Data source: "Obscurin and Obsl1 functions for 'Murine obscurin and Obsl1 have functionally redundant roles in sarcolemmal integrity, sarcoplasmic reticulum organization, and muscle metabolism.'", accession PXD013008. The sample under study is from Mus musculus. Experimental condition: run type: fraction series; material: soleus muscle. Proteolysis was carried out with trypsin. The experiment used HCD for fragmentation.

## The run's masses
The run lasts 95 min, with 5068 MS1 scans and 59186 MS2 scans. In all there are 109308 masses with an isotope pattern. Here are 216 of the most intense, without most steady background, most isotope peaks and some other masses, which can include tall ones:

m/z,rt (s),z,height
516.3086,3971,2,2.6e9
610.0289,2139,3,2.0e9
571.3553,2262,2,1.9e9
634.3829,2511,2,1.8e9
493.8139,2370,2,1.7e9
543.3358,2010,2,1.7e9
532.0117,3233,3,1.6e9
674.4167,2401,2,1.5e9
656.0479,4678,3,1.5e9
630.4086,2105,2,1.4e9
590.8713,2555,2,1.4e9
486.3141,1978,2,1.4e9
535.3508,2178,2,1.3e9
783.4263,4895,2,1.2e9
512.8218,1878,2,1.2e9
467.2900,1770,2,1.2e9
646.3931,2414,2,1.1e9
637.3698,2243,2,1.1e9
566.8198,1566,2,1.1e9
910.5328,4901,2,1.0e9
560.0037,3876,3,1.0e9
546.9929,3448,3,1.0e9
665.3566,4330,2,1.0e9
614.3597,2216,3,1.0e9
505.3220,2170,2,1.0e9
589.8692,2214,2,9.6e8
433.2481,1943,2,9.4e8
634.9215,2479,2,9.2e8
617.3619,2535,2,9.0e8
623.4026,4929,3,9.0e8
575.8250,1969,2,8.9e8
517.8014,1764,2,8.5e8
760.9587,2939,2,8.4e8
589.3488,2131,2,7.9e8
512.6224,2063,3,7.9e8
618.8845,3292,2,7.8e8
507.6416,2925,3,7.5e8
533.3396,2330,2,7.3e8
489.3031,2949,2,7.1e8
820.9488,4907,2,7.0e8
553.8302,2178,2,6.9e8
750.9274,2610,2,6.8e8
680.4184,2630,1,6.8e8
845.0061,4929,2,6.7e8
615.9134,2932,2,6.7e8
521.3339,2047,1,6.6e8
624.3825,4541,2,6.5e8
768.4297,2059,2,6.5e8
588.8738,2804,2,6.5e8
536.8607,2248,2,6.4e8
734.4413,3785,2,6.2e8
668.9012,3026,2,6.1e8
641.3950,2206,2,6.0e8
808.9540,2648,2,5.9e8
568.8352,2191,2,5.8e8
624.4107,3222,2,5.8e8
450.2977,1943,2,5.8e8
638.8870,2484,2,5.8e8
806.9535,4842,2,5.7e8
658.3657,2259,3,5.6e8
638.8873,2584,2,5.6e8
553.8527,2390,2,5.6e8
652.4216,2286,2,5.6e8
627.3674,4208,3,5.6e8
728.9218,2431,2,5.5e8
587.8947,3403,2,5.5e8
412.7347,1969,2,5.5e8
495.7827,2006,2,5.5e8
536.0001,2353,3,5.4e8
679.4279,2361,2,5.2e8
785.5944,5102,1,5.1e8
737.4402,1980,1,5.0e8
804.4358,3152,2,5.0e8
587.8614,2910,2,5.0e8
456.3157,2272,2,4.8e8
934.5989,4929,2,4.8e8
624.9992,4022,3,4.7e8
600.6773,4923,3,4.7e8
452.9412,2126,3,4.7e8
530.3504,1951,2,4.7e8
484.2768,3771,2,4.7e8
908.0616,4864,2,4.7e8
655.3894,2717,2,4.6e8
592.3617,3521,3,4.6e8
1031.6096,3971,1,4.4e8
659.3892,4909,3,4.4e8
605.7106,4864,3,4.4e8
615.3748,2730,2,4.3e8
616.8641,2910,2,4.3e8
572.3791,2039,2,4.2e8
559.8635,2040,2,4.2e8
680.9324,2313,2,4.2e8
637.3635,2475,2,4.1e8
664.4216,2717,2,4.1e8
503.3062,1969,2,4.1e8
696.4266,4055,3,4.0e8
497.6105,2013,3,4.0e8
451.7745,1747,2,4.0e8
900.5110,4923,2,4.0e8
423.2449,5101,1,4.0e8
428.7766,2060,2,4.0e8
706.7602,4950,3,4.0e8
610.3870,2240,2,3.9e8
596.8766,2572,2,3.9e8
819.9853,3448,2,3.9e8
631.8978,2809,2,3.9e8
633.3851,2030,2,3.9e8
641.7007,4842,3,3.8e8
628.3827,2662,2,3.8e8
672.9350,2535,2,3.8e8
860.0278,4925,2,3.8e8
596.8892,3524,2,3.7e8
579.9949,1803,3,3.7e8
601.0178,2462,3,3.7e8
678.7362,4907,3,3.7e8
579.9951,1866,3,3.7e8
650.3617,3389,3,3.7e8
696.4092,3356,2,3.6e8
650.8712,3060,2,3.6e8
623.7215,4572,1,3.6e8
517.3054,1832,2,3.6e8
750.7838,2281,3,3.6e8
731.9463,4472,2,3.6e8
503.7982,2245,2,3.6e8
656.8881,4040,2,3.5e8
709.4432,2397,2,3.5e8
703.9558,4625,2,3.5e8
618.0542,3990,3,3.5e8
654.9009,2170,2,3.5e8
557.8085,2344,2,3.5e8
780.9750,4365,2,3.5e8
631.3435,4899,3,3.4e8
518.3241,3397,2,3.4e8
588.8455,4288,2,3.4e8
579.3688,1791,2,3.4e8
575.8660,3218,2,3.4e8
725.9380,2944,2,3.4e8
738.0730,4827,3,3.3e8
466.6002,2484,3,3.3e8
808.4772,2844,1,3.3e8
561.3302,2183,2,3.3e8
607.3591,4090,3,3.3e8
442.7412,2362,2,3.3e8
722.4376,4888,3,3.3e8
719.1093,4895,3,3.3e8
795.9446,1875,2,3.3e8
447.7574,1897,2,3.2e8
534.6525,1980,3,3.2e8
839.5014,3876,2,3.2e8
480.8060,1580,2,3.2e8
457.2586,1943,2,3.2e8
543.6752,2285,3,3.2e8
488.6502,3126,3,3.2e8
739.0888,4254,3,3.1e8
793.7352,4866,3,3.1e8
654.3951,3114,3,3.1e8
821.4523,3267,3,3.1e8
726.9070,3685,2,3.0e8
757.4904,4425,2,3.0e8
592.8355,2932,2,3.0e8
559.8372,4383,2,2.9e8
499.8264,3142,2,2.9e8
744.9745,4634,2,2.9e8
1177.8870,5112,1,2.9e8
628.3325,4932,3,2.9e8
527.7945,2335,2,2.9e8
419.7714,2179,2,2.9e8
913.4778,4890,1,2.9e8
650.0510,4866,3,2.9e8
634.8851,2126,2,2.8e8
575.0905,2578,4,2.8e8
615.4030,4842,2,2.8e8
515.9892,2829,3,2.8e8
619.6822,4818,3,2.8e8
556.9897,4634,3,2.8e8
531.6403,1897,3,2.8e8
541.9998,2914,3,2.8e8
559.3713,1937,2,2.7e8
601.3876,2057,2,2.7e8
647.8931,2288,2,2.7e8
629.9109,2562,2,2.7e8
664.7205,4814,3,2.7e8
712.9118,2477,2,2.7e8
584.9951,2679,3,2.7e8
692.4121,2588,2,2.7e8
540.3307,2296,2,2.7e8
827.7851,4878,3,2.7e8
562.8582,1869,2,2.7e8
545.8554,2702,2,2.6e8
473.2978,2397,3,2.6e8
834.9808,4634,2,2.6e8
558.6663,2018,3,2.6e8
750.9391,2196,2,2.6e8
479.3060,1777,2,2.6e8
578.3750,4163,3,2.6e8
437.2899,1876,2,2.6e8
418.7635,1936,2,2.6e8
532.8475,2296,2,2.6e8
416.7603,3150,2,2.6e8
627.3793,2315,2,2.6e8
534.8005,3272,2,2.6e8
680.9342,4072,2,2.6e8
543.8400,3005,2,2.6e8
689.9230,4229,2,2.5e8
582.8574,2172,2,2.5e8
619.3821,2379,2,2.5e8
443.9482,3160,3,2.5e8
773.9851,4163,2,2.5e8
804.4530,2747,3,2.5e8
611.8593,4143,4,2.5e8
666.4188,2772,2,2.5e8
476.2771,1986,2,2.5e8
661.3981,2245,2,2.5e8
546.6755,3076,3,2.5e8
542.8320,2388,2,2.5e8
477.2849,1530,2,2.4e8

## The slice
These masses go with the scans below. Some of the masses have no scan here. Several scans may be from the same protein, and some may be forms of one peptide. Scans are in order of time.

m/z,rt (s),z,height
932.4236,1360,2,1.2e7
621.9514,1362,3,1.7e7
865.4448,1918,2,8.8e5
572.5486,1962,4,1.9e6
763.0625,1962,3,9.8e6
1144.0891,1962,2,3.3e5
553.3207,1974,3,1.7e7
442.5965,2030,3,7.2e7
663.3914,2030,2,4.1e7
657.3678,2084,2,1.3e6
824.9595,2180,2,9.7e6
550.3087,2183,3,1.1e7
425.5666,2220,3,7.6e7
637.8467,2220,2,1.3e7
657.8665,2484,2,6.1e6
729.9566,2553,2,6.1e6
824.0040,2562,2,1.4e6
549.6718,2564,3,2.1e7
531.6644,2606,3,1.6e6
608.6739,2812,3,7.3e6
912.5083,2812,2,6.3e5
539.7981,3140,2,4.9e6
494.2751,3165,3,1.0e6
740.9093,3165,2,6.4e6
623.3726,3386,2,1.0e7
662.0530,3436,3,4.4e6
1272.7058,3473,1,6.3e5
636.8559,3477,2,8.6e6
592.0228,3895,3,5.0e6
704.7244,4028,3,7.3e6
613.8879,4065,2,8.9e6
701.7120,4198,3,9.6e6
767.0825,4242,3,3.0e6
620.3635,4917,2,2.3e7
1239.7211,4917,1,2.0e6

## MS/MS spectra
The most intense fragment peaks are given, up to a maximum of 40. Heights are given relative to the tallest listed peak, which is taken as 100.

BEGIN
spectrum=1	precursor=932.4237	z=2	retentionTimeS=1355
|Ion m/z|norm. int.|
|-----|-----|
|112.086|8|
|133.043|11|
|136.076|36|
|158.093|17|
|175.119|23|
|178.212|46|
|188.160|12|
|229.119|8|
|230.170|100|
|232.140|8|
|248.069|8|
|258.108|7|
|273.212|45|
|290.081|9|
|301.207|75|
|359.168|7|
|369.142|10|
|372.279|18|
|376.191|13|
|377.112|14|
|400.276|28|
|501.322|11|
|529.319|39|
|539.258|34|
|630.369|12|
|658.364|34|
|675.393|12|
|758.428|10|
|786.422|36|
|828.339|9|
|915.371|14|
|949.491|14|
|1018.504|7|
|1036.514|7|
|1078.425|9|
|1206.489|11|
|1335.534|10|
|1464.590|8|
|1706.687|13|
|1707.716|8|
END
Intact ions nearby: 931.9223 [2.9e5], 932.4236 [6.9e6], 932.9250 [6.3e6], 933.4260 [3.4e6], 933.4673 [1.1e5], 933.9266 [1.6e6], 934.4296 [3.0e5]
Best candidate: (tmt)-AGDGNC(cam)NMEGRPGSGR
Probability: 90%
Peak annotations: 230.17 is whole tag, 301.21 is b1, 273.21 is a1, 175.12 is y1, 158.09 is y1-NH3, 376.19 is y4, 133.04 is imm C(cam), 112.09 is imm R-NH3, 232.14 is y2, 359.17 is y4-NH3

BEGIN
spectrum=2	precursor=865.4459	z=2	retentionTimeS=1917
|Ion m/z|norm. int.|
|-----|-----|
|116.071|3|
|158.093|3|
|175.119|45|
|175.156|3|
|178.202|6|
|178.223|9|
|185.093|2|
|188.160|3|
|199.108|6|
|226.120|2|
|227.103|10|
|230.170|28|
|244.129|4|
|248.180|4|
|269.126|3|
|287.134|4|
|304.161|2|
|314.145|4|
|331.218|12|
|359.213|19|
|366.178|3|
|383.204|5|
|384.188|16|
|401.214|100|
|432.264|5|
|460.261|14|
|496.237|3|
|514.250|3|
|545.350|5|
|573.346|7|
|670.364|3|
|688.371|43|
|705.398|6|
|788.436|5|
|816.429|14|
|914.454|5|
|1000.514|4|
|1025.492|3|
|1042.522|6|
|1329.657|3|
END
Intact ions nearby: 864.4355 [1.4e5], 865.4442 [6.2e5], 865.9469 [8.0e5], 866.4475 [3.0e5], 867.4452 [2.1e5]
Best candidate: (tmt)-ETLDQPSLTDPER
Probability: 99%
Peak annotations: 401.21 is y3, 175.12 is y1, 688.37 is b4, 230.17 is whole tag, 359.21 is b1, 384.19 is y3-NH3, 816.43 is b5, 460.26 is b2, 331.22 is a1, 227.10 is internal PE, 573.35 is b3, 1042.52 is y9, 199.11 is internal PE-CO, 545.35 is a3, 788.44 is a5, 914.45 is y8, 432.26 is a2, 383.20 is y3-H2O, 287.13 is y2-NH3, 1000.51 is b7, 514.25 is internal PSLTD, 1025.49 is y9-NH3, 158.09 is y1-NH3, 670.36 is b4-H2O, 226.12 is internal QP, 304.16 is y2, 185.09 is internal PS

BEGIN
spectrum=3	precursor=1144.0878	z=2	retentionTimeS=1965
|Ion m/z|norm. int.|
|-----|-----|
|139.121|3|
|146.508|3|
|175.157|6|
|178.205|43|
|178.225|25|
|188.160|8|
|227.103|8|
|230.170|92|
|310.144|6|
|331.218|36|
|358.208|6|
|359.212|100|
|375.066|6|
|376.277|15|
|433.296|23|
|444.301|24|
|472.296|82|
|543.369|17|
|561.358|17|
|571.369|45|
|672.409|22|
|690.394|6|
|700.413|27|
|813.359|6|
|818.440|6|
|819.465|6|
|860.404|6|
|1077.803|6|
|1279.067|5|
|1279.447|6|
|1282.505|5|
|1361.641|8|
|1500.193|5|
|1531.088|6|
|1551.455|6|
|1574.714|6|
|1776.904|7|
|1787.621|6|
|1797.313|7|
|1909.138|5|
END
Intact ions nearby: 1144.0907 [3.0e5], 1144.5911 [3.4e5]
Best candidate: (tmt)-ELVEPESPTEEQEQGK(tmt)
Probability: 99%
Peak annotations: 359.21 is b1, 230.17 is whole tag, 472.30 is b2, 571.37 is b3, 331.22 is a1, 700.41 is b4, 444.30 is a2, 433.30 is y2, 672.41 is a4, 543.37 is a3, 561.36 is y3, 376.28 is y1, 227.10 is internal EP, 690.39 is y4

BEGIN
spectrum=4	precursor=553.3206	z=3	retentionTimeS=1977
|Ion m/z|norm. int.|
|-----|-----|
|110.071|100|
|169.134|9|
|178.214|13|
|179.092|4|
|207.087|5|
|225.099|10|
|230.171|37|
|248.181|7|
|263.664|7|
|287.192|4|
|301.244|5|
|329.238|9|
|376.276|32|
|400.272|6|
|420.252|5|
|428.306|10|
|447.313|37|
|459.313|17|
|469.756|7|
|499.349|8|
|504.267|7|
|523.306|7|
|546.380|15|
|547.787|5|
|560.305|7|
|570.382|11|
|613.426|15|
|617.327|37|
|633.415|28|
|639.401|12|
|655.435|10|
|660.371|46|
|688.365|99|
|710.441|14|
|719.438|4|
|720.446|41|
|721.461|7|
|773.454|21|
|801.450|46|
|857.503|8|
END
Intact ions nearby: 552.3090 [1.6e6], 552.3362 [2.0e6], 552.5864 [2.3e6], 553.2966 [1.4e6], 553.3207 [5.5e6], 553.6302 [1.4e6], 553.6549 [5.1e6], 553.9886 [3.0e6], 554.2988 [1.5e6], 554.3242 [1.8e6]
Best candidate: (tmt)-GLC(cam)GAIHSSVAK(tmt)
Probability: 99%
Peak annotations: 110.07 is imm H, 688.37 is b5, 801.45 is b6, 660.37 is a5, 720.45 is y5, 447.31 is y2, 617.33 is b4, 230.17 is whole tag, 376.28 is y1, 633.42 is y4, 773.45 is a6, 546.38 is y3, 225.10 is internal HS, 857.50 is y6, 469.76 is b7 2+, 560.31 is b3, 504.27 is b8-H2O 2+, 400.27 is b2, 420.25 is y6-H2O 2+, 207.09 is internal HS-H2O, 547.79 is b9-H2O 2+, 287.19 is b1

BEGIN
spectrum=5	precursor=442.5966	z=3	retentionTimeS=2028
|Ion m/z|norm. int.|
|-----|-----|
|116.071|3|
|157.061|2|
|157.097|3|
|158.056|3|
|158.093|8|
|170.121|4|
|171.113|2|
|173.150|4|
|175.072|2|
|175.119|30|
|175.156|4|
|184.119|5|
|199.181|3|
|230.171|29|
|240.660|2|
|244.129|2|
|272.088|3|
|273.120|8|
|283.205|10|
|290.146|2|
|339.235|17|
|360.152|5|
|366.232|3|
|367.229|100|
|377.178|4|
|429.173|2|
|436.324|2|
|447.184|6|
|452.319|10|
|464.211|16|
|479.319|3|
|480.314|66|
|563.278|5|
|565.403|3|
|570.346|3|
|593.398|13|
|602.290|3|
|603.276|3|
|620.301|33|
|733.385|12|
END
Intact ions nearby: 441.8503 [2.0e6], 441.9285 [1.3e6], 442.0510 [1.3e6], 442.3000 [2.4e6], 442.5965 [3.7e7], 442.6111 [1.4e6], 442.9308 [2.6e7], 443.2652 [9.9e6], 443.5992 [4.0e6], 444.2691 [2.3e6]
Best candidate: (tmt)-HLIIGVSSDR
Probability: 99%
Peak annotations: 367.23 is b1, 480.31 is b2, 620.30 is y6, 175.12 is y1, 230.17 is whole tag, 339.24 is a1, 464.21 is y4, 593.40 is b3, 733.39 is y7, 452.32 is a2, 273.12 is y2-NH3, 158.09 is y1-NH3, 447.18 is y4-NH3, 360.15 is y3-NH3, 184.12 is b1 2+, 563.28 is y5, 377.18 is y3, 157.10 is internal GV, 565.40 is a3, 603.28 is y6-NH3, 602.29 is y6-H2O, 157.06 is internal SS-H2O, 244.13 is internal GVS, 171.11 is internal IG, 175.07 is internal SS, 290.15 is y2, 240.66 is b2 2+

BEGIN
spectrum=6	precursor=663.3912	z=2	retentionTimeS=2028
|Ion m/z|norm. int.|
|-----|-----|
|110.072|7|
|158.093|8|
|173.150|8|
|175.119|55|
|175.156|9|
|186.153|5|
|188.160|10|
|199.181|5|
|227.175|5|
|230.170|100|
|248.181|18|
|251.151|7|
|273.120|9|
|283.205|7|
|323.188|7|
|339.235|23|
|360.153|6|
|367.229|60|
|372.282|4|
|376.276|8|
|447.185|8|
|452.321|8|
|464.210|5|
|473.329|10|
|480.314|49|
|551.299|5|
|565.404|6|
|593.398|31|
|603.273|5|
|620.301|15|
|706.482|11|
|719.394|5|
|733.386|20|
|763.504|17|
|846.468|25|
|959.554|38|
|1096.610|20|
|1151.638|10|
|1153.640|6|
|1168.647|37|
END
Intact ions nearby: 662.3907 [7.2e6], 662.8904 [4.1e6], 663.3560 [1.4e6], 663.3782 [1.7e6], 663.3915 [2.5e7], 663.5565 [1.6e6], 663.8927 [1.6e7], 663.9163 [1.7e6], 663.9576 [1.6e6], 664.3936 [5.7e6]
Same neutral mass as scan 5, in a different charge state and at about the same time. Recurring here: scan 5's b1, b2, b3, y1, y4, y6 and y7.
Best candidate: (tmt)-HLIIGVSSDR
Probability: 99%
Peak annotations: 230.17 is whole tag, 367.23 is b1, 175.12 is y1, 480.31 is b2, 959.55 is y9, 593.40 is b3, 846.47 is y8, 339.24 is a1, 733.39 is y7, 763.50 is b5, 620.30 is y6, 706.48 is b4, 273.12 is y2-NH3, 158.09 is y1-NH3, 447.19 is y4-NH3, 452.32 is a2, 110.07 is imm H, 360.15 is y3-NH3, 565.40 is a3, 199.18 is internal LI-CO, 227.18 is internal LI, 464.21 is y4, 603.27 is y6-NH3

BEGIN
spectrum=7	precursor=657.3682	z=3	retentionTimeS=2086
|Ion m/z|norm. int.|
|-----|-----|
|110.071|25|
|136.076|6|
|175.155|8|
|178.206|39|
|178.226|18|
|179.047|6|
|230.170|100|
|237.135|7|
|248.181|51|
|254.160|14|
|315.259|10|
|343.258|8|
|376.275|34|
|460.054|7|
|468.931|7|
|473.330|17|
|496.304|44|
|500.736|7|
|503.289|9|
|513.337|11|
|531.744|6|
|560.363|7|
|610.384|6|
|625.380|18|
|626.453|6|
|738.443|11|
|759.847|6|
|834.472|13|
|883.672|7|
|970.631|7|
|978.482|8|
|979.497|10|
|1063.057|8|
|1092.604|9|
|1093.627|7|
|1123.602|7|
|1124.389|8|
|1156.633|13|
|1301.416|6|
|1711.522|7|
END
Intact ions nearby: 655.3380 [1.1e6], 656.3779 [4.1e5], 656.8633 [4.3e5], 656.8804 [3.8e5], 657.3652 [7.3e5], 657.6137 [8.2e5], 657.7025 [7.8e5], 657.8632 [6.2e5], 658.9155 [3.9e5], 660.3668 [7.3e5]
Best candidate: (tmt)-IC(cam)FVNDPRPQHK(tmt) picked at isotope +1
Probability: 99%
Peak annotations: 230.17 is whole tag, 496.30 is y6 2+, 376.28 is y1, 110.07 is imm H, 738.44 is y4, 513.34 is y2, 315.26 is a1, 503.29 is b2, 978.48 is b6, 343.26 is b1

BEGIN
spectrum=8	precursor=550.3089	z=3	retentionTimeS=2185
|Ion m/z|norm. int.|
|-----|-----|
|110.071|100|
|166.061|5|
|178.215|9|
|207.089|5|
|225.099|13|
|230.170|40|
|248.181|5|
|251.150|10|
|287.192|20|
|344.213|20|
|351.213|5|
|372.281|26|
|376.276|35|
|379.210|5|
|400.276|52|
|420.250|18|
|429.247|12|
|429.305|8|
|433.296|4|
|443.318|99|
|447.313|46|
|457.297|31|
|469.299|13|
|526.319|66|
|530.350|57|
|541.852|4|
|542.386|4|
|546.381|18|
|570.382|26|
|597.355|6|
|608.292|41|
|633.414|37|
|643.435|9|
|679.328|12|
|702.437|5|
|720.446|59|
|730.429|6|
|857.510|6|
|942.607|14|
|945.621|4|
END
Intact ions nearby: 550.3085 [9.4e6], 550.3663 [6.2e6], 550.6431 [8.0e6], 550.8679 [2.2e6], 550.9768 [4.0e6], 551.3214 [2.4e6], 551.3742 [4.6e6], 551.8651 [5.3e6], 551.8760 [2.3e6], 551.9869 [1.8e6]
Relative to scan 4, this peptide measures about 9.04 Da lighter. Shared peaks include that scan's b1, b2, y1, y2, y3, y4, y5 and y6. Moved by the same mass: scan 4's b4 to 608.29, b5 to 679.33.
Best candidate: (tmt)-GLC(triox)GAIHSSVAK(tmt)
Probability: 85%
Other candidates: something else, 15%
Peak annotations: 110.07 is imm H, 720.45 is y5, 400.28 is b2, 447.31 is y2, 608.29 is b4, 230.17 is whole tag, 633.41 is y4, 376.28 is y1, 372.28 is a2, 287.19 is b1, 546.38 is y3, 420.25 is y6-H2O 2+, 225.10 is internal HS, 679.33 is b5, 251.15 is internal IH, 429.31 is y2-H2O, 857.51 is y6, 702.44 is y5-H2O, 379.21 is internal GAIH, 207.09 is internal HS-H2O

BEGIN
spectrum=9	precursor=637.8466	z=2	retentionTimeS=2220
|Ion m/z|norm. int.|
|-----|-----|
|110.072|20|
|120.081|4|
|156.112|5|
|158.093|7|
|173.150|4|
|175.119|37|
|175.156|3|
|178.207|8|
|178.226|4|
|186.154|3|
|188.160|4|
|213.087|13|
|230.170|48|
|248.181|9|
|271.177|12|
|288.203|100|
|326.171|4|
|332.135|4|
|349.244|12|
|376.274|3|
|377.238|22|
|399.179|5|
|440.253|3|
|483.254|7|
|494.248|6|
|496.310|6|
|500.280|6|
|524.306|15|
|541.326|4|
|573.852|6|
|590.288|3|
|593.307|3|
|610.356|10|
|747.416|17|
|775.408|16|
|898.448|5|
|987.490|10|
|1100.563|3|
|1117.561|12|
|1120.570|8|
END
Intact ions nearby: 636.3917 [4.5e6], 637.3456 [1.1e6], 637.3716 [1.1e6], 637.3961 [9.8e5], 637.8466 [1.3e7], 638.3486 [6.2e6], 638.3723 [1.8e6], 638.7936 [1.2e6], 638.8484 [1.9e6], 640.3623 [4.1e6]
Best candidate: (tmt)-FFNHPDLR
Probability: 95%
Peak annotations: 288.20 is y2, 230.17 is whole tag, 175.12 is y1, 377.24 is b1, 110.07 is imm H, 747.42 is a4, 775.41 is b4, 524.31 is b2, 213.09 is internal PD, 349.24 is a1, 271.18 is y2-NH3, 610.36 is a3, 987.49 is b6, 158.09 is y1-NH3, 483.25 is y4-NH3, 500.28 is y4, 494.25 is b6 2+, 496.31 is a2, 399.18 is internal FNH, 898.45 is y7, 326.17 is internal PDL, 120.08 is imm F, 1100.56 is b7

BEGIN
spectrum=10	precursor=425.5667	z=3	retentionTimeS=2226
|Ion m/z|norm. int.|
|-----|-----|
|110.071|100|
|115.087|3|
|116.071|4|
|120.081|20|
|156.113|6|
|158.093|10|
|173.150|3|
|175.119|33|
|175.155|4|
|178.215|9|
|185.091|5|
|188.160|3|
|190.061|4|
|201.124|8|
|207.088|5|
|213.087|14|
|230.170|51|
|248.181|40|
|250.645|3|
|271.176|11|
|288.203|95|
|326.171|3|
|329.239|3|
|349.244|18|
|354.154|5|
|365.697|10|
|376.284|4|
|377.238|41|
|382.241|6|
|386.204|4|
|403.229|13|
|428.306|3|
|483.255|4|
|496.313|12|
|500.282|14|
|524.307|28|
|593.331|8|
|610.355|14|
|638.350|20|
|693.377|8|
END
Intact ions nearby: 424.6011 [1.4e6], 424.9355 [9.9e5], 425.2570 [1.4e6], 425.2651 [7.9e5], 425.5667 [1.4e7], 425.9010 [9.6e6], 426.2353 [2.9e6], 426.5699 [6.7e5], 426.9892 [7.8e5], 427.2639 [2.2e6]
The same neutral mass as scan 9, at another charge and at about the same time. The peaks in common include scan 9's b1, b2, y1, y2 and y4.
Best candidate: (tmt)-FFNHPDLR
Probability: 99%
Peak annotations: 110.07 is imm H, 288.20 is y2, 230.17 is whole tag, 377.24 is b1, 175.12 is y1, 524.31 is b2, 638.35 is b3, 120.08 is imm F, 349.24 is a1, 500.28 is y4, 610.36 is a3, 213.09 is internal PD, 403.23 is y3, 496.31 is a2, 271.18 is y2-NH3, 158.09 is y1-NH3, 185.09 is internal PD-CO, 386.20 is y3-NH3, 483.26 is y4-NH3, 250.65 is y4 2+, 326.17 is internal PDL

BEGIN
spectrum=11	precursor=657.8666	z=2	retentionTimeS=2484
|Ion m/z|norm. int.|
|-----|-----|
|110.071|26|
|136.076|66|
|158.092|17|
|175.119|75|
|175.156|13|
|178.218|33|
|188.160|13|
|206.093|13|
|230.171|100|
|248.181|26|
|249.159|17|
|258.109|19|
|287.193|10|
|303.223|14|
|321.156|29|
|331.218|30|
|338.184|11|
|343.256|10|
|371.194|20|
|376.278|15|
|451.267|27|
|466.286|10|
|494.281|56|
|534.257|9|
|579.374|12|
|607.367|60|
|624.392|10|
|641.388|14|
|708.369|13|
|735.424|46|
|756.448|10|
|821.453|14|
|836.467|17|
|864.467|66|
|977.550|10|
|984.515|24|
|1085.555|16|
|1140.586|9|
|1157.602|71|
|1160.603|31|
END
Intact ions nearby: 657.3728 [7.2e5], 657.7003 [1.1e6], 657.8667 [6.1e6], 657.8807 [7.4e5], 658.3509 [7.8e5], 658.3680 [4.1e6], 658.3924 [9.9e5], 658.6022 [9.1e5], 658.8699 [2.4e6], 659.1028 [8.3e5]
Best candidate: (tmt)-TYIQELYR
Probability: 99%
Peak annotations: 230.17 is whole tag, 175.12 is y1, 864.47 is b5, 136.08 is imm Y, 607.37 is b3, 494.28 is b2, 735.42 is b4, 331.22 is b1, 321.16 is y2-NH3, 451.27 is y3, 984.52 is y7, 371.19 is internal IQE, 258.11 is internal QE, 836.47 is a5, 158.09 is y1-NH3, 303.22 is a1, 821.45 is y6, 708.37 is y5, 579.37 is a3, 338.18 is y2, 977.55 is b6, 466.29 is a2, 534.26 is internal YIQE

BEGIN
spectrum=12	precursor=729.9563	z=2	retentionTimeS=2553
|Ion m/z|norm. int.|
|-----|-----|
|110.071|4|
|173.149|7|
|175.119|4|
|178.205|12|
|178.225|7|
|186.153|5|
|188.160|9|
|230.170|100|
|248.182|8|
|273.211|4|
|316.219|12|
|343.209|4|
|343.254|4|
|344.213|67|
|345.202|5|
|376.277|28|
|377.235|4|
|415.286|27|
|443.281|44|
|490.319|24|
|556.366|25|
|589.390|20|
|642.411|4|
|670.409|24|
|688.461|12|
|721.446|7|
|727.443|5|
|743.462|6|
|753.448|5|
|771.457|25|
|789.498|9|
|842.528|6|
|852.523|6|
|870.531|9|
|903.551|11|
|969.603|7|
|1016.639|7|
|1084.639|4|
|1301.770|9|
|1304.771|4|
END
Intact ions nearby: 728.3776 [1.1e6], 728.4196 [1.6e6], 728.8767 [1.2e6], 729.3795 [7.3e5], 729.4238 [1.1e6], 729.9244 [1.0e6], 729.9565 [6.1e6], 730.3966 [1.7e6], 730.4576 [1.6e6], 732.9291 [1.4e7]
Best candidate: (tmt)-NVLNTVVNK(tmt)
Probability: 99%
Peak annotations: 230.17 is whole tag, 344.21 is b1, 443.28 is b2, 376.28 is y1, 415.29 is a2, 556.37 is b3, 771.46 is b5, 670.41 is b4, 490.32 is y2, 589.39 is y3, 316.22 is a1, 688.46 is y4, 903.55 is y6, 870.53 is b6, 789.50 is y5, 969.60 is b7, 721.45 is prec-NH3 2+, 1016.64 is y7, 743.46 is a5, 852.52 is b6-H2O, 842.53 is a6, 753.45 is b5-H2O, 642.41 is a4

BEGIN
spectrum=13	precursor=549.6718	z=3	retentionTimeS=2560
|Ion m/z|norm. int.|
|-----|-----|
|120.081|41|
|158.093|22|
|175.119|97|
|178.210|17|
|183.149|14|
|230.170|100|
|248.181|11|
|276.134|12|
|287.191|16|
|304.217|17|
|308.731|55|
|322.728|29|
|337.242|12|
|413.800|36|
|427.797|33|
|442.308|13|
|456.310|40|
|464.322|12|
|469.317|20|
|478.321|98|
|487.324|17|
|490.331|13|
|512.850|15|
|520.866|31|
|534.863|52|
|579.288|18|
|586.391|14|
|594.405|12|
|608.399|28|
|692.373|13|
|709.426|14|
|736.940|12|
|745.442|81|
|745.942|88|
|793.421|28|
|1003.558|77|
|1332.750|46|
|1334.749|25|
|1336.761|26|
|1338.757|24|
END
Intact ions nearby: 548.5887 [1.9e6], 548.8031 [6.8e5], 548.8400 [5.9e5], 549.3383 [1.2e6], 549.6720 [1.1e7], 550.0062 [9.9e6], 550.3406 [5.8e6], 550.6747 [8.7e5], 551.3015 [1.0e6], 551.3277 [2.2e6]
Best candidate: (tmt)-NK(tmt)PIIFVSDR
Probability: 90%
Peak annotations: 230.17 is whole tag, 175.12 is y1, 120.08 is imm F, 456.31 is b4 2+, 158.09 is y1-NH3, 512.85 is b5 2+, 586.39 is b6 2+, 736.94 is b9 2+

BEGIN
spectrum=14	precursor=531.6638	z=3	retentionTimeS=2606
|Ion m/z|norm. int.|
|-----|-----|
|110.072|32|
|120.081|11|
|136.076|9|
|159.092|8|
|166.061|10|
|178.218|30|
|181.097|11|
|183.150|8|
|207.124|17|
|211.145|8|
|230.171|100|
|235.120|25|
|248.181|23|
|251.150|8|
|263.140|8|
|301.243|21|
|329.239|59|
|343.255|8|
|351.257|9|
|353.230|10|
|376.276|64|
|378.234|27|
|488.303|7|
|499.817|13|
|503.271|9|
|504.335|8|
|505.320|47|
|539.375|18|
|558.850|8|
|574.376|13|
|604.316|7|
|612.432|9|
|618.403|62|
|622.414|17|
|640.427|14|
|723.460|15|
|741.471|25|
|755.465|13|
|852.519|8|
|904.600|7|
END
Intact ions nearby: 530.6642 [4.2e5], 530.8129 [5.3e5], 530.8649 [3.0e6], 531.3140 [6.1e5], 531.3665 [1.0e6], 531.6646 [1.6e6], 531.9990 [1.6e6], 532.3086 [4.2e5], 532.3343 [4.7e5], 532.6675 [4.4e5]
Best candidate: (tmt)-VPLTTPHLEK(tmt)
Probability: 99%
Peak annotations: 230.17 is whole tag, 376.28 is y1, 618.40 is y3, 329.24 is b1, 505.32 is y2, 110.07 is imm H, 378.23 is y4 2+, 741.47 is b5, 235.12 is internal PH, 301.24 is a1, 539.38 is b3, 622.41 is b4-H2O, 207.12 is internal PH-CO, 723.46 is b5-H2O, 640.43 is b4, 755.47 is y4, 612.43 is a4, 852.52 is y5, 183.15 is internal PL-CO, 251.15 is internal HL, 211.15 is internal PL, 488.30 is b7 2+

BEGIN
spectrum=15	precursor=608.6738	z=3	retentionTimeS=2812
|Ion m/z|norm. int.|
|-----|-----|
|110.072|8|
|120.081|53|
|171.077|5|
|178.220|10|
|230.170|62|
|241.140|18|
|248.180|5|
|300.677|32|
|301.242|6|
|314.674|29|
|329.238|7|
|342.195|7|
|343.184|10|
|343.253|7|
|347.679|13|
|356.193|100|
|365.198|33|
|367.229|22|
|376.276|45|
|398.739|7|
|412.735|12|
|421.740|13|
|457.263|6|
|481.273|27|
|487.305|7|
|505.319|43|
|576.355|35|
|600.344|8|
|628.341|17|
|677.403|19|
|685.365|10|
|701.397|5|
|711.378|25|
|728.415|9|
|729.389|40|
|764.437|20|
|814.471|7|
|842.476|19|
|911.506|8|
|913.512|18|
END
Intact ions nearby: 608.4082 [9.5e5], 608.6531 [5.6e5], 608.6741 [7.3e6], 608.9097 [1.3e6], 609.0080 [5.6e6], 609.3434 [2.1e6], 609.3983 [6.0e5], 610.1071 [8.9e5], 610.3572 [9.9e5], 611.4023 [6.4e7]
Best candidate: (tmt)-HNFTLAFSTAEK(tmt)
Probability: 99%
Peak annotations: 356.19 is b4-H2O 2+, 230.17 is whole tag, 120.08 is imm F, 376.28 is y1, 505.32 is y2, 729.39 is b4, 576.36 is y3, 365.20 is b4 2+, 314.67 is b3 2+, 481.27 is b2, 711.38 is b4-H2O, 367.23 is b1, 764.44 is y5, 677.40 is y4, 842.48 is b5, 241.14 is b2 2+, 913.51 is b6, 628.34 is b3, 421.74 is b5 2+, 412.74 is b5-H2O 2+, 911.51 is y6, 110.07 is imm H, 600.34 is a3, 487.31 is y2-H2O, 457.26 is b6 2+, 701.40 is a4

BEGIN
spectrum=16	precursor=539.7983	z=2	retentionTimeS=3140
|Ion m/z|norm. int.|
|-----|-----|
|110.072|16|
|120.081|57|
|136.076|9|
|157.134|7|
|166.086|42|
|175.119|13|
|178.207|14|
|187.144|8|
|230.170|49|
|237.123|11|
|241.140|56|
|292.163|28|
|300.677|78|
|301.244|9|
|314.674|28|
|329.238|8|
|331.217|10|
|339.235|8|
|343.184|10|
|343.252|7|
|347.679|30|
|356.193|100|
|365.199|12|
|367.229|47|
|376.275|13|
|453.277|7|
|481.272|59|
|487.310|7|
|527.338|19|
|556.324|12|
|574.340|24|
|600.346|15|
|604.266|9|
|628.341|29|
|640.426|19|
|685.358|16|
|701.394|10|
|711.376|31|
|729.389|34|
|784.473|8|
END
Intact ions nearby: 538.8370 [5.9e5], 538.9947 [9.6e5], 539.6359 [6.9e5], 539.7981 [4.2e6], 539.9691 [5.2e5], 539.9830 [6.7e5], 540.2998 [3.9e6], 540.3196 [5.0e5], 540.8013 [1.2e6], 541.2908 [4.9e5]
Against scan 15, the neutral mass is about 745.42 Da lighter. The peaks in common include that scan's b1, b2, b3, b4 and b4 2+. Shifted by that mass: that scan's y6 to 166.09 (y1 here).
Best candidate: (tmt)-HNFTLAF
Probability: 99%
Peak annotations: 356.19 is b4-H2O 2+, 481.27 is b2, 120.08 is imm F, 230.17 is whole tag, 367.23 is b1, 166.09 is y1, 729.39 is b4, 711.38 is b4-H2O, 628.34 is b3, 110.07 is imm H, 600.35 is a3, 365.20 is b4 2+, 237.12 is y2, 701.39 is a4, 339.24 is a1, 453.28 is a2

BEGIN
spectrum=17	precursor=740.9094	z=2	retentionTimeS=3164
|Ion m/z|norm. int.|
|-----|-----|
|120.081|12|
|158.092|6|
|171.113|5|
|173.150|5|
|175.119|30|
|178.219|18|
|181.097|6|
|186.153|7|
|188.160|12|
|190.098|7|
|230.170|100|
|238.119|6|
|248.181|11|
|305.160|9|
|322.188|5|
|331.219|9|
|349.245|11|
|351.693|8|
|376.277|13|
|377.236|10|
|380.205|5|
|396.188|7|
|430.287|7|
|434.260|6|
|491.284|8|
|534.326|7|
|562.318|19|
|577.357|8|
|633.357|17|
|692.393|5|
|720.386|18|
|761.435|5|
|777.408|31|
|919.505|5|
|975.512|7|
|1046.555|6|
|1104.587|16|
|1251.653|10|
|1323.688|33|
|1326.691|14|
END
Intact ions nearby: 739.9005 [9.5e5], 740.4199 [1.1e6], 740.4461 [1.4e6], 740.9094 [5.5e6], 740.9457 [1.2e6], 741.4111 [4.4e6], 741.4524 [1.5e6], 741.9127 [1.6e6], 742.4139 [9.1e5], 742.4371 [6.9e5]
Best candidate: (tmt)-FGGAASGPTALFR
Probability: 99%
Peak annotations: 230.17 is whole tag, 777.41 is b7, 175.12 is y1, 562.32 is b4, 720.39 is b6, 633.36 is b5, 1104.59 is y12, 120.08 is imm F, 349.25 is a1, 377.24 is b1, 305.16 is y2-NH3, 491.28 is b3, 534.33 is a4, 975.51 is b9, 434.26 is b2, 158.09 is y1-NH3, 1046.56 is b10, 761.44 is y7, 322.19 is y2, 692.39 is a6, 919.51 is y9

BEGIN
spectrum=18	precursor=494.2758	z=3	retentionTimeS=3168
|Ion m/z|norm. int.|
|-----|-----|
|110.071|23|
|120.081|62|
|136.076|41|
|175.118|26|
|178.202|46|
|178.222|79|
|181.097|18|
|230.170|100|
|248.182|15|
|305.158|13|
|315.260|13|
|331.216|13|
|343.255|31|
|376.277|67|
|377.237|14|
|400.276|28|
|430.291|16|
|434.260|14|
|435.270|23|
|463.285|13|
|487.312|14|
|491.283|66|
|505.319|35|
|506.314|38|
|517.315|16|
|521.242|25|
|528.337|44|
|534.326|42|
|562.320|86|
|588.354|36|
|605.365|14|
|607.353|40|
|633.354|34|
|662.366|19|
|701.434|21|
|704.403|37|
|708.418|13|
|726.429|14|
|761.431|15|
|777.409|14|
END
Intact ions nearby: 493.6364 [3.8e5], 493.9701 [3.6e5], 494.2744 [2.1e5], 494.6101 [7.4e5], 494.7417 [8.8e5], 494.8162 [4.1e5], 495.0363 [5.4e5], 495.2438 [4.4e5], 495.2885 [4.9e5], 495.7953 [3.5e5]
The same neutral mass as scan 17, in a different charge state and at about the same time. Shared peaks include scan 17's b1, b2, b3, b4, b5, b7, y1 and y7.
Best candidate: (tmt)-FGGAASGPTALFR
Probability: 99%
Peak annotations: 230.17 is whole tag, 562.32 is b4, 491.28 is b3, 120.08 is imm F, 534.33 is a4, 607.35 is y5, 506.31 is y4, 704.40 is y6, 633.35 is b5, 175.12 is y1, 435.27 is y3, 761.43 is y7, 434.26 is b2, 377.24 is b1, 777.41 is b7, 305.16 is y2-NH3, 463.29 is a3

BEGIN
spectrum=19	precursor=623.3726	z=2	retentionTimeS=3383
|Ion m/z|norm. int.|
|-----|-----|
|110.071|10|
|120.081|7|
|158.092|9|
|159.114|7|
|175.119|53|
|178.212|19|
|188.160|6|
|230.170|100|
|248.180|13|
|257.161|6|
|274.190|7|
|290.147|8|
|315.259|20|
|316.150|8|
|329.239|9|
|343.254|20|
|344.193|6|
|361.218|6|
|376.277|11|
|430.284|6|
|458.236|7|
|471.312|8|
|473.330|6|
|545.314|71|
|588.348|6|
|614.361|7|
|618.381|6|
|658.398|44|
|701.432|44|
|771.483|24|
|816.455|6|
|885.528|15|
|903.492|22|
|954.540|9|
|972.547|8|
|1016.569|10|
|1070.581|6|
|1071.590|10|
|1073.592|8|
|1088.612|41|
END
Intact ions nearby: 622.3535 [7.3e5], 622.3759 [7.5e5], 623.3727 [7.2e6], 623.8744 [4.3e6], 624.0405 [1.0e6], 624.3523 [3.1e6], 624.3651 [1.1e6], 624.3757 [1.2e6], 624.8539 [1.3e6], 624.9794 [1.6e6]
Best candidate: (tmt)-ISDILNSVR
Probability: 99%
Peak annotations: 230.17 is whole tag, 545.31 is b3, 175.12 is y1, 658.40 is b4, 701.43 is y6, 771.48 is b5, 903.49 is y8, 343.25 is b1, 315.26 is a1, 885.53 is b6, 158.09 is y1-NH3, 954.54 is b7-H2O, 972.55 is b7, 316.15 is internal SDI, 458.24 is y4-NH3, 274.19 is y2, 614.36 is prec-H2O 2+, 816.46 is y7, 430.28 is b2, 257.16 is y2-NH3, 588.35 is y5, 361.22 is y3, 344.19 is y3-NH3

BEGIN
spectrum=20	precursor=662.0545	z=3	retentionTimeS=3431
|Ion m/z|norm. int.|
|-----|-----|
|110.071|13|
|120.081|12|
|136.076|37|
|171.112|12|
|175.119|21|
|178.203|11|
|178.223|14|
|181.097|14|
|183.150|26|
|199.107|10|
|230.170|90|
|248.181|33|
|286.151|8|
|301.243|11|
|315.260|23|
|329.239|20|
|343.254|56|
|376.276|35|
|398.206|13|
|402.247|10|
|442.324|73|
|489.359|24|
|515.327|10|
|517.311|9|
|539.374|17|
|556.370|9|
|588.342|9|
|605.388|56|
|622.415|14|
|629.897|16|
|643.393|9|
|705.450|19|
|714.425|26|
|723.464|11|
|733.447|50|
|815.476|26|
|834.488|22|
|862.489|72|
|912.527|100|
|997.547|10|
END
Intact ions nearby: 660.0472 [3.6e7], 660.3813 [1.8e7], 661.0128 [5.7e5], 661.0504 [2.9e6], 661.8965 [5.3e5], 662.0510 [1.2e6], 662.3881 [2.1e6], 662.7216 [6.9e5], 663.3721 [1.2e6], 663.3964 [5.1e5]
Best candidate: (tmt)-LVYQEPIPTAQLVQR
Probability: 99%
Peak annotations: 912.53 is y8, 230.17 is whole tag, 442.32 is b2, 862.49 is b5, 605.39 is b3, 343.25 is b1, 733.45 is b4, 136.08 is imm Y, 815.48 is y7, 714.43 is y6, 315.26 is a1, 175.12 is y1, 705.45 is a4, 181.10 is internal PT-H2O, 398.21 is internal PTAQ, 171.11 is internal PT-CO, 515.33 is y4, 199.11 is internal PT, 402.25 is y3, 643.39 is y5, 286.15 is y2-NH3

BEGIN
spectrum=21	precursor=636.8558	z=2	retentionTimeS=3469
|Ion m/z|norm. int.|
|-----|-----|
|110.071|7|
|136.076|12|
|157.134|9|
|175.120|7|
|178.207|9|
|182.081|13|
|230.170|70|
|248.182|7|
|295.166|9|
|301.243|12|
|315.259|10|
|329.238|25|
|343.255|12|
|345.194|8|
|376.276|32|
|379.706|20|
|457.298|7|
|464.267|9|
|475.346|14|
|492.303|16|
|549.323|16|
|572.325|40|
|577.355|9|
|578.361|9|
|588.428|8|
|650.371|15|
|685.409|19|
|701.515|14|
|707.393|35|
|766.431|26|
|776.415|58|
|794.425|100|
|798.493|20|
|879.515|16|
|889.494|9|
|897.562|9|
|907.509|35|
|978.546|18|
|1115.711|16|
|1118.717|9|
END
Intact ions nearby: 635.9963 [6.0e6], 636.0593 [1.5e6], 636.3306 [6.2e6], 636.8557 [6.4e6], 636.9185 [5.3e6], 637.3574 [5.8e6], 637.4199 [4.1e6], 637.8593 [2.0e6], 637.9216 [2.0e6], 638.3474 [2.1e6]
Best candidate: (tmt)-VYGTGSLALY
Probability: 99%
Peak annotations: 794.43 is b6, 230.17 is whole tag, 776.42 is b6-H2O, 707.39 is b5, 907.51 is b7, 766.43 is a6, 329.24 is b1, 978.55 is b8, 549.32 is b3, 492.30 is b2, 879.52 is a7, 650.37 is b4, 182.08 is y1, 136.08 is imm Y, 301.24 is a1, 889.49 is b7-H2O, 295.17 is y2

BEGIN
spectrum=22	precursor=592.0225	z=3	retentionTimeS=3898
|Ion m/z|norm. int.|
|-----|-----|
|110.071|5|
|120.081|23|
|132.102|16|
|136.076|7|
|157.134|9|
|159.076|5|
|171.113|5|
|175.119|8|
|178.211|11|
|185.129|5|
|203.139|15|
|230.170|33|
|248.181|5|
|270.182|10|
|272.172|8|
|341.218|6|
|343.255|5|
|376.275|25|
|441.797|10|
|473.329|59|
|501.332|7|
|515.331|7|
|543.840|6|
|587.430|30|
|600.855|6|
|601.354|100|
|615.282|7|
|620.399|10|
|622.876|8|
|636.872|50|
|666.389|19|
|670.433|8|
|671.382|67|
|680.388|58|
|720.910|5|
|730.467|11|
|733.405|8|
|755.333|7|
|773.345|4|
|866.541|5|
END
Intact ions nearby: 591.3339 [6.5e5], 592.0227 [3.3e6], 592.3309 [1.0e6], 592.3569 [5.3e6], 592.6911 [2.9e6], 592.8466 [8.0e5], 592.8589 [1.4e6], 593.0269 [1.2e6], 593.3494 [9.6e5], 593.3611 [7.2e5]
Best candidate: (tmt)-K(tmt)PPTFGDASVIAL
Probability: 99%
Peak annotations: 601.35 is b7 2+, 671.38 is b9-H2O 2+, 680.39 is b9 2+, 636.87 is b8 2+, 230.17 is whole tag, 587.43 is b1, 120.08 is imm F, 132.10 is y1, 203.14 is y2, 441.80 is b4 2+, 615.28 is internal PPTFGD, 515.33 is b5 2+, 543.84 is b6 2+, 720.91 is b10-H2O 2+, 159.08 is internal AS, 185.13 is y2-H2O

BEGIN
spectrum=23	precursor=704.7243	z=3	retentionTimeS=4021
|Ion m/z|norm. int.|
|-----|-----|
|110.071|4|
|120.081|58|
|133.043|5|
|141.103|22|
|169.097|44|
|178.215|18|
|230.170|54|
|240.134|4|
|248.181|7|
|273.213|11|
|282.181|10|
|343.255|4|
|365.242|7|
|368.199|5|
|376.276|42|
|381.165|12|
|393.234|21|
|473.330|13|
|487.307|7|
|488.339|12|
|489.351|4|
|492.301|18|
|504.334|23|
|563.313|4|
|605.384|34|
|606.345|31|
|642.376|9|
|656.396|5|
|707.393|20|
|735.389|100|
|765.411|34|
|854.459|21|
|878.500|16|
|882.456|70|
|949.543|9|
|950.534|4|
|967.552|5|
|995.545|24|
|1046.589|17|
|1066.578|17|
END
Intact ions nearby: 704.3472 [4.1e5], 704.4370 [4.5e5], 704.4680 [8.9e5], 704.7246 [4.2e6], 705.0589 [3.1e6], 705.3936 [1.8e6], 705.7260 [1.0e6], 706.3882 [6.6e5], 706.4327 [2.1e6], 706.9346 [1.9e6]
Best candidate: (tmt)-YVNEFLAPALC(cam)TQK(tmt)
Probability: 99%
Peak annotations: 735.39 is b4, 882.46 is b5, 120.08 is imm F, 230.17 is whole tag, 169.10 is internal AP, 376.28 is y1, 605.38 is y3, 765.41 is y4, 606.35 is b3, 995.55 is b6, 504.33 is y2, 141.10 is internal AP-CO, 854.46 is a5, 393.23 is b1, 707.39 is a4, 492.30 is b2, 1046.59 is y7, 1066.58 is b7, 878.50 is y5, 282.18 is internal LAP, 949.54 is y6, 487.31 is y2-NH3, 365.24 is a1, 967.55 is a6, 133.04 is imm C(cam), 240.13 is internal APA

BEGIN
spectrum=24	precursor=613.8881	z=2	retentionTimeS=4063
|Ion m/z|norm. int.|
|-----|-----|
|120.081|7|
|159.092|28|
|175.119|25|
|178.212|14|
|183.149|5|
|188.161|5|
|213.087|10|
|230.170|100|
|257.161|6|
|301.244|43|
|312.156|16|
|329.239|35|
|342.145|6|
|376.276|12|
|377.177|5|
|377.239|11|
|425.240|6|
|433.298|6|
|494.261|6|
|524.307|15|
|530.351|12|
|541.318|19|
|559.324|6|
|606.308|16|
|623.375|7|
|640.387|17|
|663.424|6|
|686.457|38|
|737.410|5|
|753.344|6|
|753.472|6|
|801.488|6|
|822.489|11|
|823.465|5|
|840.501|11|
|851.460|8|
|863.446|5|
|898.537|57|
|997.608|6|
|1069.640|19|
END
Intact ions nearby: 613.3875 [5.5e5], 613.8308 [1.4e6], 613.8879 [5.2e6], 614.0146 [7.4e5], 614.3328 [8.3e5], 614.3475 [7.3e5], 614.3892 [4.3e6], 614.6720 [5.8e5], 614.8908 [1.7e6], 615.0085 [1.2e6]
Best candidate: (tmt)-VPDVLSLVR
Probability: 99%
Peak annotations: 230.17 is whole tag, 898.54 is y8, 301.24 is a1, 686.46 is y6, 329.24 is b1, 175.12 is y1, 541.32 is b3, 640.39 is b4, 312.16 is internal PDV, 822.49 is b6-H2O, 840.50 is b6, 213.09 is internal PD, 753.47 is b5, 257.16 is y2-NH3, 425.24 is internal PDVL, 801.49 is y7

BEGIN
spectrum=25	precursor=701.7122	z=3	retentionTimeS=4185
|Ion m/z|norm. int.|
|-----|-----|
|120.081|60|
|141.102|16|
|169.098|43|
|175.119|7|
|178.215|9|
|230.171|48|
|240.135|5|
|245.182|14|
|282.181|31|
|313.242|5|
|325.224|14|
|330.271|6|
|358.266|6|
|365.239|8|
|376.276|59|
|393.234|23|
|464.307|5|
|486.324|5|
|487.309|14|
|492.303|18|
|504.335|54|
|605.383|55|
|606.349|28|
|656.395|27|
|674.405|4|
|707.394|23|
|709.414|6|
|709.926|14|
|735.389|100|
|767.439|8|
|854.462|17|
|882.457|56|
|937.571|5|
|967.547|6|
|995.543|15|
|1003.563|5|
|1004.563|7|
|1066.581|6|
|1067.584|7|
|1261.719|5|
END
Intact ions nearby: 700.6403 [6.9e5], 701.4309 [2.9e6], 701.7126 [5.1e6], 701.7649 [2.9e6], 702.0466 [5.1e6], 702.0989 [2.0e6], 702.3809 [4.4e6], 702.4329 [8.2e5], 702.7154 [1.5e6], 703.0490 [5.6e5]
Relative to scan 23, the neutral mass is about 9.04 Da lighter. Shared peaks include scan 23's b3, b4, b5, b6, b7, y1, y2 and y3.
Best candidate: (tmt)-YVNEFLAPALC(triox)TQK(tmt)
Probability: 85%
Other candidates: something else, 15%
Peak annotations: 735.39 is b4, 120.08 is imm F, 376.28 is y1, 882.46 is b5, 605.38 is y3, 504.34 is y2, 230.17 is whole tag, 169.10 is internal AP, 282.18 is internal LAP, 606.35 is b3, 393.23 is b1, 707.39 is a4, 492.30 is b2, 854.46 is a5, 141.10 is internal AP-CO, 995.54 is b6, 487.31 is y2-NH3, 365.24 is a1, 1067.58 is b7 isotope, 1066.58 is b7, 358.27 is y1-H2O, 967.55 is a6, 464.31 is a2, 240.14 is internal APA, 486.32 is y2-H2O

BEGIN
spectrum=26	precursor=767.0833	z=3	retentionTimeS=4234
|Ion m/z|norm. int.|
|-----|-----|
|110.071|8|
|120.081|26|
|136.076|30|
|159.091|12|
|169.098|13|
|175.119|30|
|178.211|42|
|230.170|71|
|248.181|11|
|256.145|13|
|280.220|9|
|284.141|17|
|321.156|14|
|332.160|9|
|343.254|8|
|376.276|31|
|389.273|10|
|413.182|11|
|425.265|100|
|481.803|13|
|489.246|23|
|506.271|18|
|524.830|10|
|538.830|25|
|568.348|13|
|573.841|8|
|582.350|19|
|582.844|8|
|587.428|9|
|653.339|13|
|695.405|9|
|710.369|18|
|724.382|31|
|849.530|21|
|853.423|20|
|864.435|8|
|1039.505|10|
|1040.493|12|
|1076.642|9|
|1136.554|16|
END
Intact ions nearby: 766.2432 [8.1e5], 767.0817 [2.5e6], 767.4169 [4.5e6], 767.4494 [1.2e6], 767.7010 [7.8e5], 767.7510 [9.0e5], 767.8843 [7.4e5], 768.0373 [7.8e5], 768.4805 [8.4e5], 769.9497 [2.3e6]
Best candidate: (tmt)-K(tmt)FDLNSPWEAFPAYR
Probability: 99%
Peak annotations: 425.27 is b3 2+, 230.17 is whole tag, 724.38 is y6, 136.08 is imm Y, 175.12 is y1, 120.08 is imm F, 538.83 is b5 2+, 489.25 is y4-NH3, 849.53 is b3, 853.42 is y7, 582.35 is b6 2+, 506.27 is y4, 284.14 is internal PW, 1136.55 is y9, 321.16 is y2-NH3, 169.10 is internal PA, 481.80 is b4 2+, 653.34 is y5, 256.15 is internal PW-CO, 159.09 is imm W, 413.18 is internal PWE, 1039.51 is y8, 587.43 is b1, 1076.64 is b5, 332.16 is internal PAY, 573.84 is b6-NH3 2+

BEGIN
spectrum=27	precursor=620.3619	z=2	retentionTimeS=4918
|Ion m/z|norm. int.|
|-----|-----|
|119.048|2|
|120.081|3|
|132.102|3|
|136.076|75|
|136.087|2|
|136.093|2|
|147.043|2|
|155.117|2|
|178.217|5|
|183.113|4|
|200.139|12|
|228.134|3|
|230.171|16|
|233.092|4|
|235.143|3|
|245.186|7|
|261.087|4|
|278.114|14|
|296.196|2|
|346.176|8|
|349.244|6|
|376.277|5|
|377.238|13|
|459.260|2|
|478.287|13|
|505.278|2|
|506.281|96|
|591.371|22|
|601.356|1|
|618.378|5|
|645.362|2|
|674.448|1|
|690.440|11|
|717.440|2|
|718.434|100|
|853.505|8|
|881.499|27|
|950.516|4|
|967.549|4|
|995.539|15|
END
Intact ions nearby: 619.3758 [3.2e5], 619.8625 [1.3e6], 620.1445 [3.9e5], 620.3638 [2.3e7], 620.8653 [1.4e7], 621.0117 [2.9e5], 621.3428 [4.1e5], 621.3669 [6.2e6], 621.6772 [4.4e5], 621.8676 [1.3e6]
Best candidate: (tmt)-FEIVYNLL
Probability: 98%
Peak annotations: 718.43 is b4, 506.28 is b2, 136.08 is imm Y, 881.50 is b5, 591.37 is a3, 230.17 is whole tag, 995.54 is b6, 278.11 is internal YN, 377.24 is b1, 478.29 is a2, 200.14 is internal NL-CO, 690.44 is a4, 853.51 is a5, 245.19 is y2, 349.24 is a1, 967.55 is a6, 132.10 is y1, 120.08 is imm F, 228.13 is internal NL, 601.36 is b3-H2O

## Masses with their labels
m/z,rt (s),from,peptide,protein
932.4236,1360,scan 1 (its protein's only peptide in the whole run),(tmt)-AGDGNC(cam)NMEGRPGSGR,Phc2 (rests on one peptide)
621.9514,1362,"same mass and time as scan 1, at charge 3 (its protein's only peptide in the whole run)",(tmt)-AGDGNC(cam)NMEGRPGSGR,Phc2 (rests on one peptide)
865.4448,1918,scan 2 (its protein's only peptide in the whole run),(tmt)-ETLDQPSLTDPER,Tmem143 (rests on one peptide)
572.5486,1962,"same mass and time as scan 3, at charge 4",(tmt)-ELVEPESPTEEQEQGK(tmt),Smtnl1
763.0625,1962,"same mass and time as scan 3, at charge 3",(tmt)-ELVEPESPTEEQEQGK(tmt),Smtnl1
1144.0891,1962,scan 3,(tmt)-ELVEPESPTEEQEQGK(tmt),Smtnl1
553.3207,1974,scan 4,(tmt)-GLC(cam)GAIHSSVAK(tmt),Atp5f1c
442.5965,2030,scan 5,(tmt)-HLIIGVSSDR,Atp5f1c
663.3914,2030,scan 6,(tmt)-HLIIGVSSDR,Atp5f1c
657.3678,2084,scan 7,(tmt)-IC(cam)FVNDPRPQHK(tmt) picked at isotope +1,Blmh
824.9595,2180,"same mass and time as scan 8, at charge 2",(tmt)-GLC(triox)GAIHSSVAK(tmt),Atp5f1c
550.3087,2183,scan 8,(tmt)-GLC(triox)GAIHSSVAK(tmt),Atp5f1c
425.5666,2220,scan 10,(tmt)-FFNHPDLR,Ndufs3
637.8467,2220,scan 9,(tmt)-FFNHPDLR,Ndufs3
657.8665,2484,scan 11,(tmt)-TYIQELYR,Smtnl1
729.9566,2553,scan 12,(tmt)-NVLNTVVNK(tmt),Capn3
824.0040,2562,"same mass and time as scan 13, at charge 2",(tmt)-NK(tmt)PIIFVSDR,Capn3
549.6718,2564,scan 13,(tmt)-NK(tmt)PIIFVSDR,Capn3
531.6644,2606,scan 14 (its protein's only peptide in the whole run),(tmt)-VPLTTPHLEK(tmt),Elp1 (rests on one peptide)
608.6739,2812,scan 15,(tmt)-HNFTLAFSTAEK(tmt),Smtnl1
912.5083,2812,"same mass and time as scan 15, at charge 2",(tmt)-HNFTLAFSTAEK(tmt),Smtnl1
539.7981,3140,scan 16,(tmt)-HNFTLAF,Smtnl1
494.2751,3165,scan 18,(tmt)-FGGAASGPTALFR,Smtnl1
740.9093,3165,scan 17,(tmt)-FGGAASGPTALFR,Smtnl1
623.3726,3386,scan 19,(tmt)-ISDILNSVR,Camk2b
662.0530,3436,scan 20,(tmt)-LVYQEPIPTAQLVQR,Psma2
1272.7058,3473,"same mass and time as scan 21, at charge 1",(tmt)-VYGTGSLALY,Atp5f1c
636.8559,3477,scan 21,(tmt)-VYGTGSLALY,Atp5f1c
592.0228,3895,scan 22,(tmt)-K(tmt)PPTFGDASVIAL,Atp5f1c
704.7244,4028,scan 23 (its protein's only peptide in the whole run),(tmt)-YVNEFLAPALC(cam)TQK(tmt),Eno1 (rests on one peptide)
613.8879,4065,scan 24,(tmt)-VPDVLSLVR,Camk2b
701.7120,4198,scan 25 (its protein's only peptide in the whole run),(tmt)-YVNEFLAPALC(triox)TQK(tmt),Eno1 (rests on one peptide)
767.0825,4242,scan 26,(tmt)-K(tmt)FDLNSPWEAFPAYR,Ndufs3
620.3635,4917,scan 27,(tmt)-FEIVYNLL,Ndufs3
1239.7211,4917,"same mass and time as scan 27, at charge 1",(tmt)-FEIVYNLL,Ndufs3

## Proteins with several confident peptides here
- Scans 3, 11, 15, 16, 17 and 18: 5 peptides of Smoothelin-like protein 1 (Smtnl1, Q99LM3). These scans cover residues 209-224, 321-333, 402-413 and 439-446 of its 459 residues.
- Scans 4, 5, 6, 8, 21 and 22: 4 peptides of ATP synthase F(1) complex subunit gamma, mitochondrial (Atp5f1c, Q91VR2). These scans cover residues 68-77, 91-112 and 159-171 of its 298 residues.
- Scans 9, 10, 26 and 27: 3 peptides of NADH dehydrogenase [ubiquinone] iron-sulfur protein 3, mitochondrial (Ndufs3, Q9DCT2). These scans cover residues 125-132, 177-184 and 231-245 of its 263 residues.
- Scans 12 and 13: 2 peptides of Calpain-3 (Capn3, Q64691). These scans cover residues 599-608 and 675-683 of its 821 residues.
- Scans 19 and 24: 2 peptides of calcium/calmodulin-dependent protein kinase (Camk2b, Q5SVJ0). These scans cover residues 412-420 and 450-458 of its 666 residues.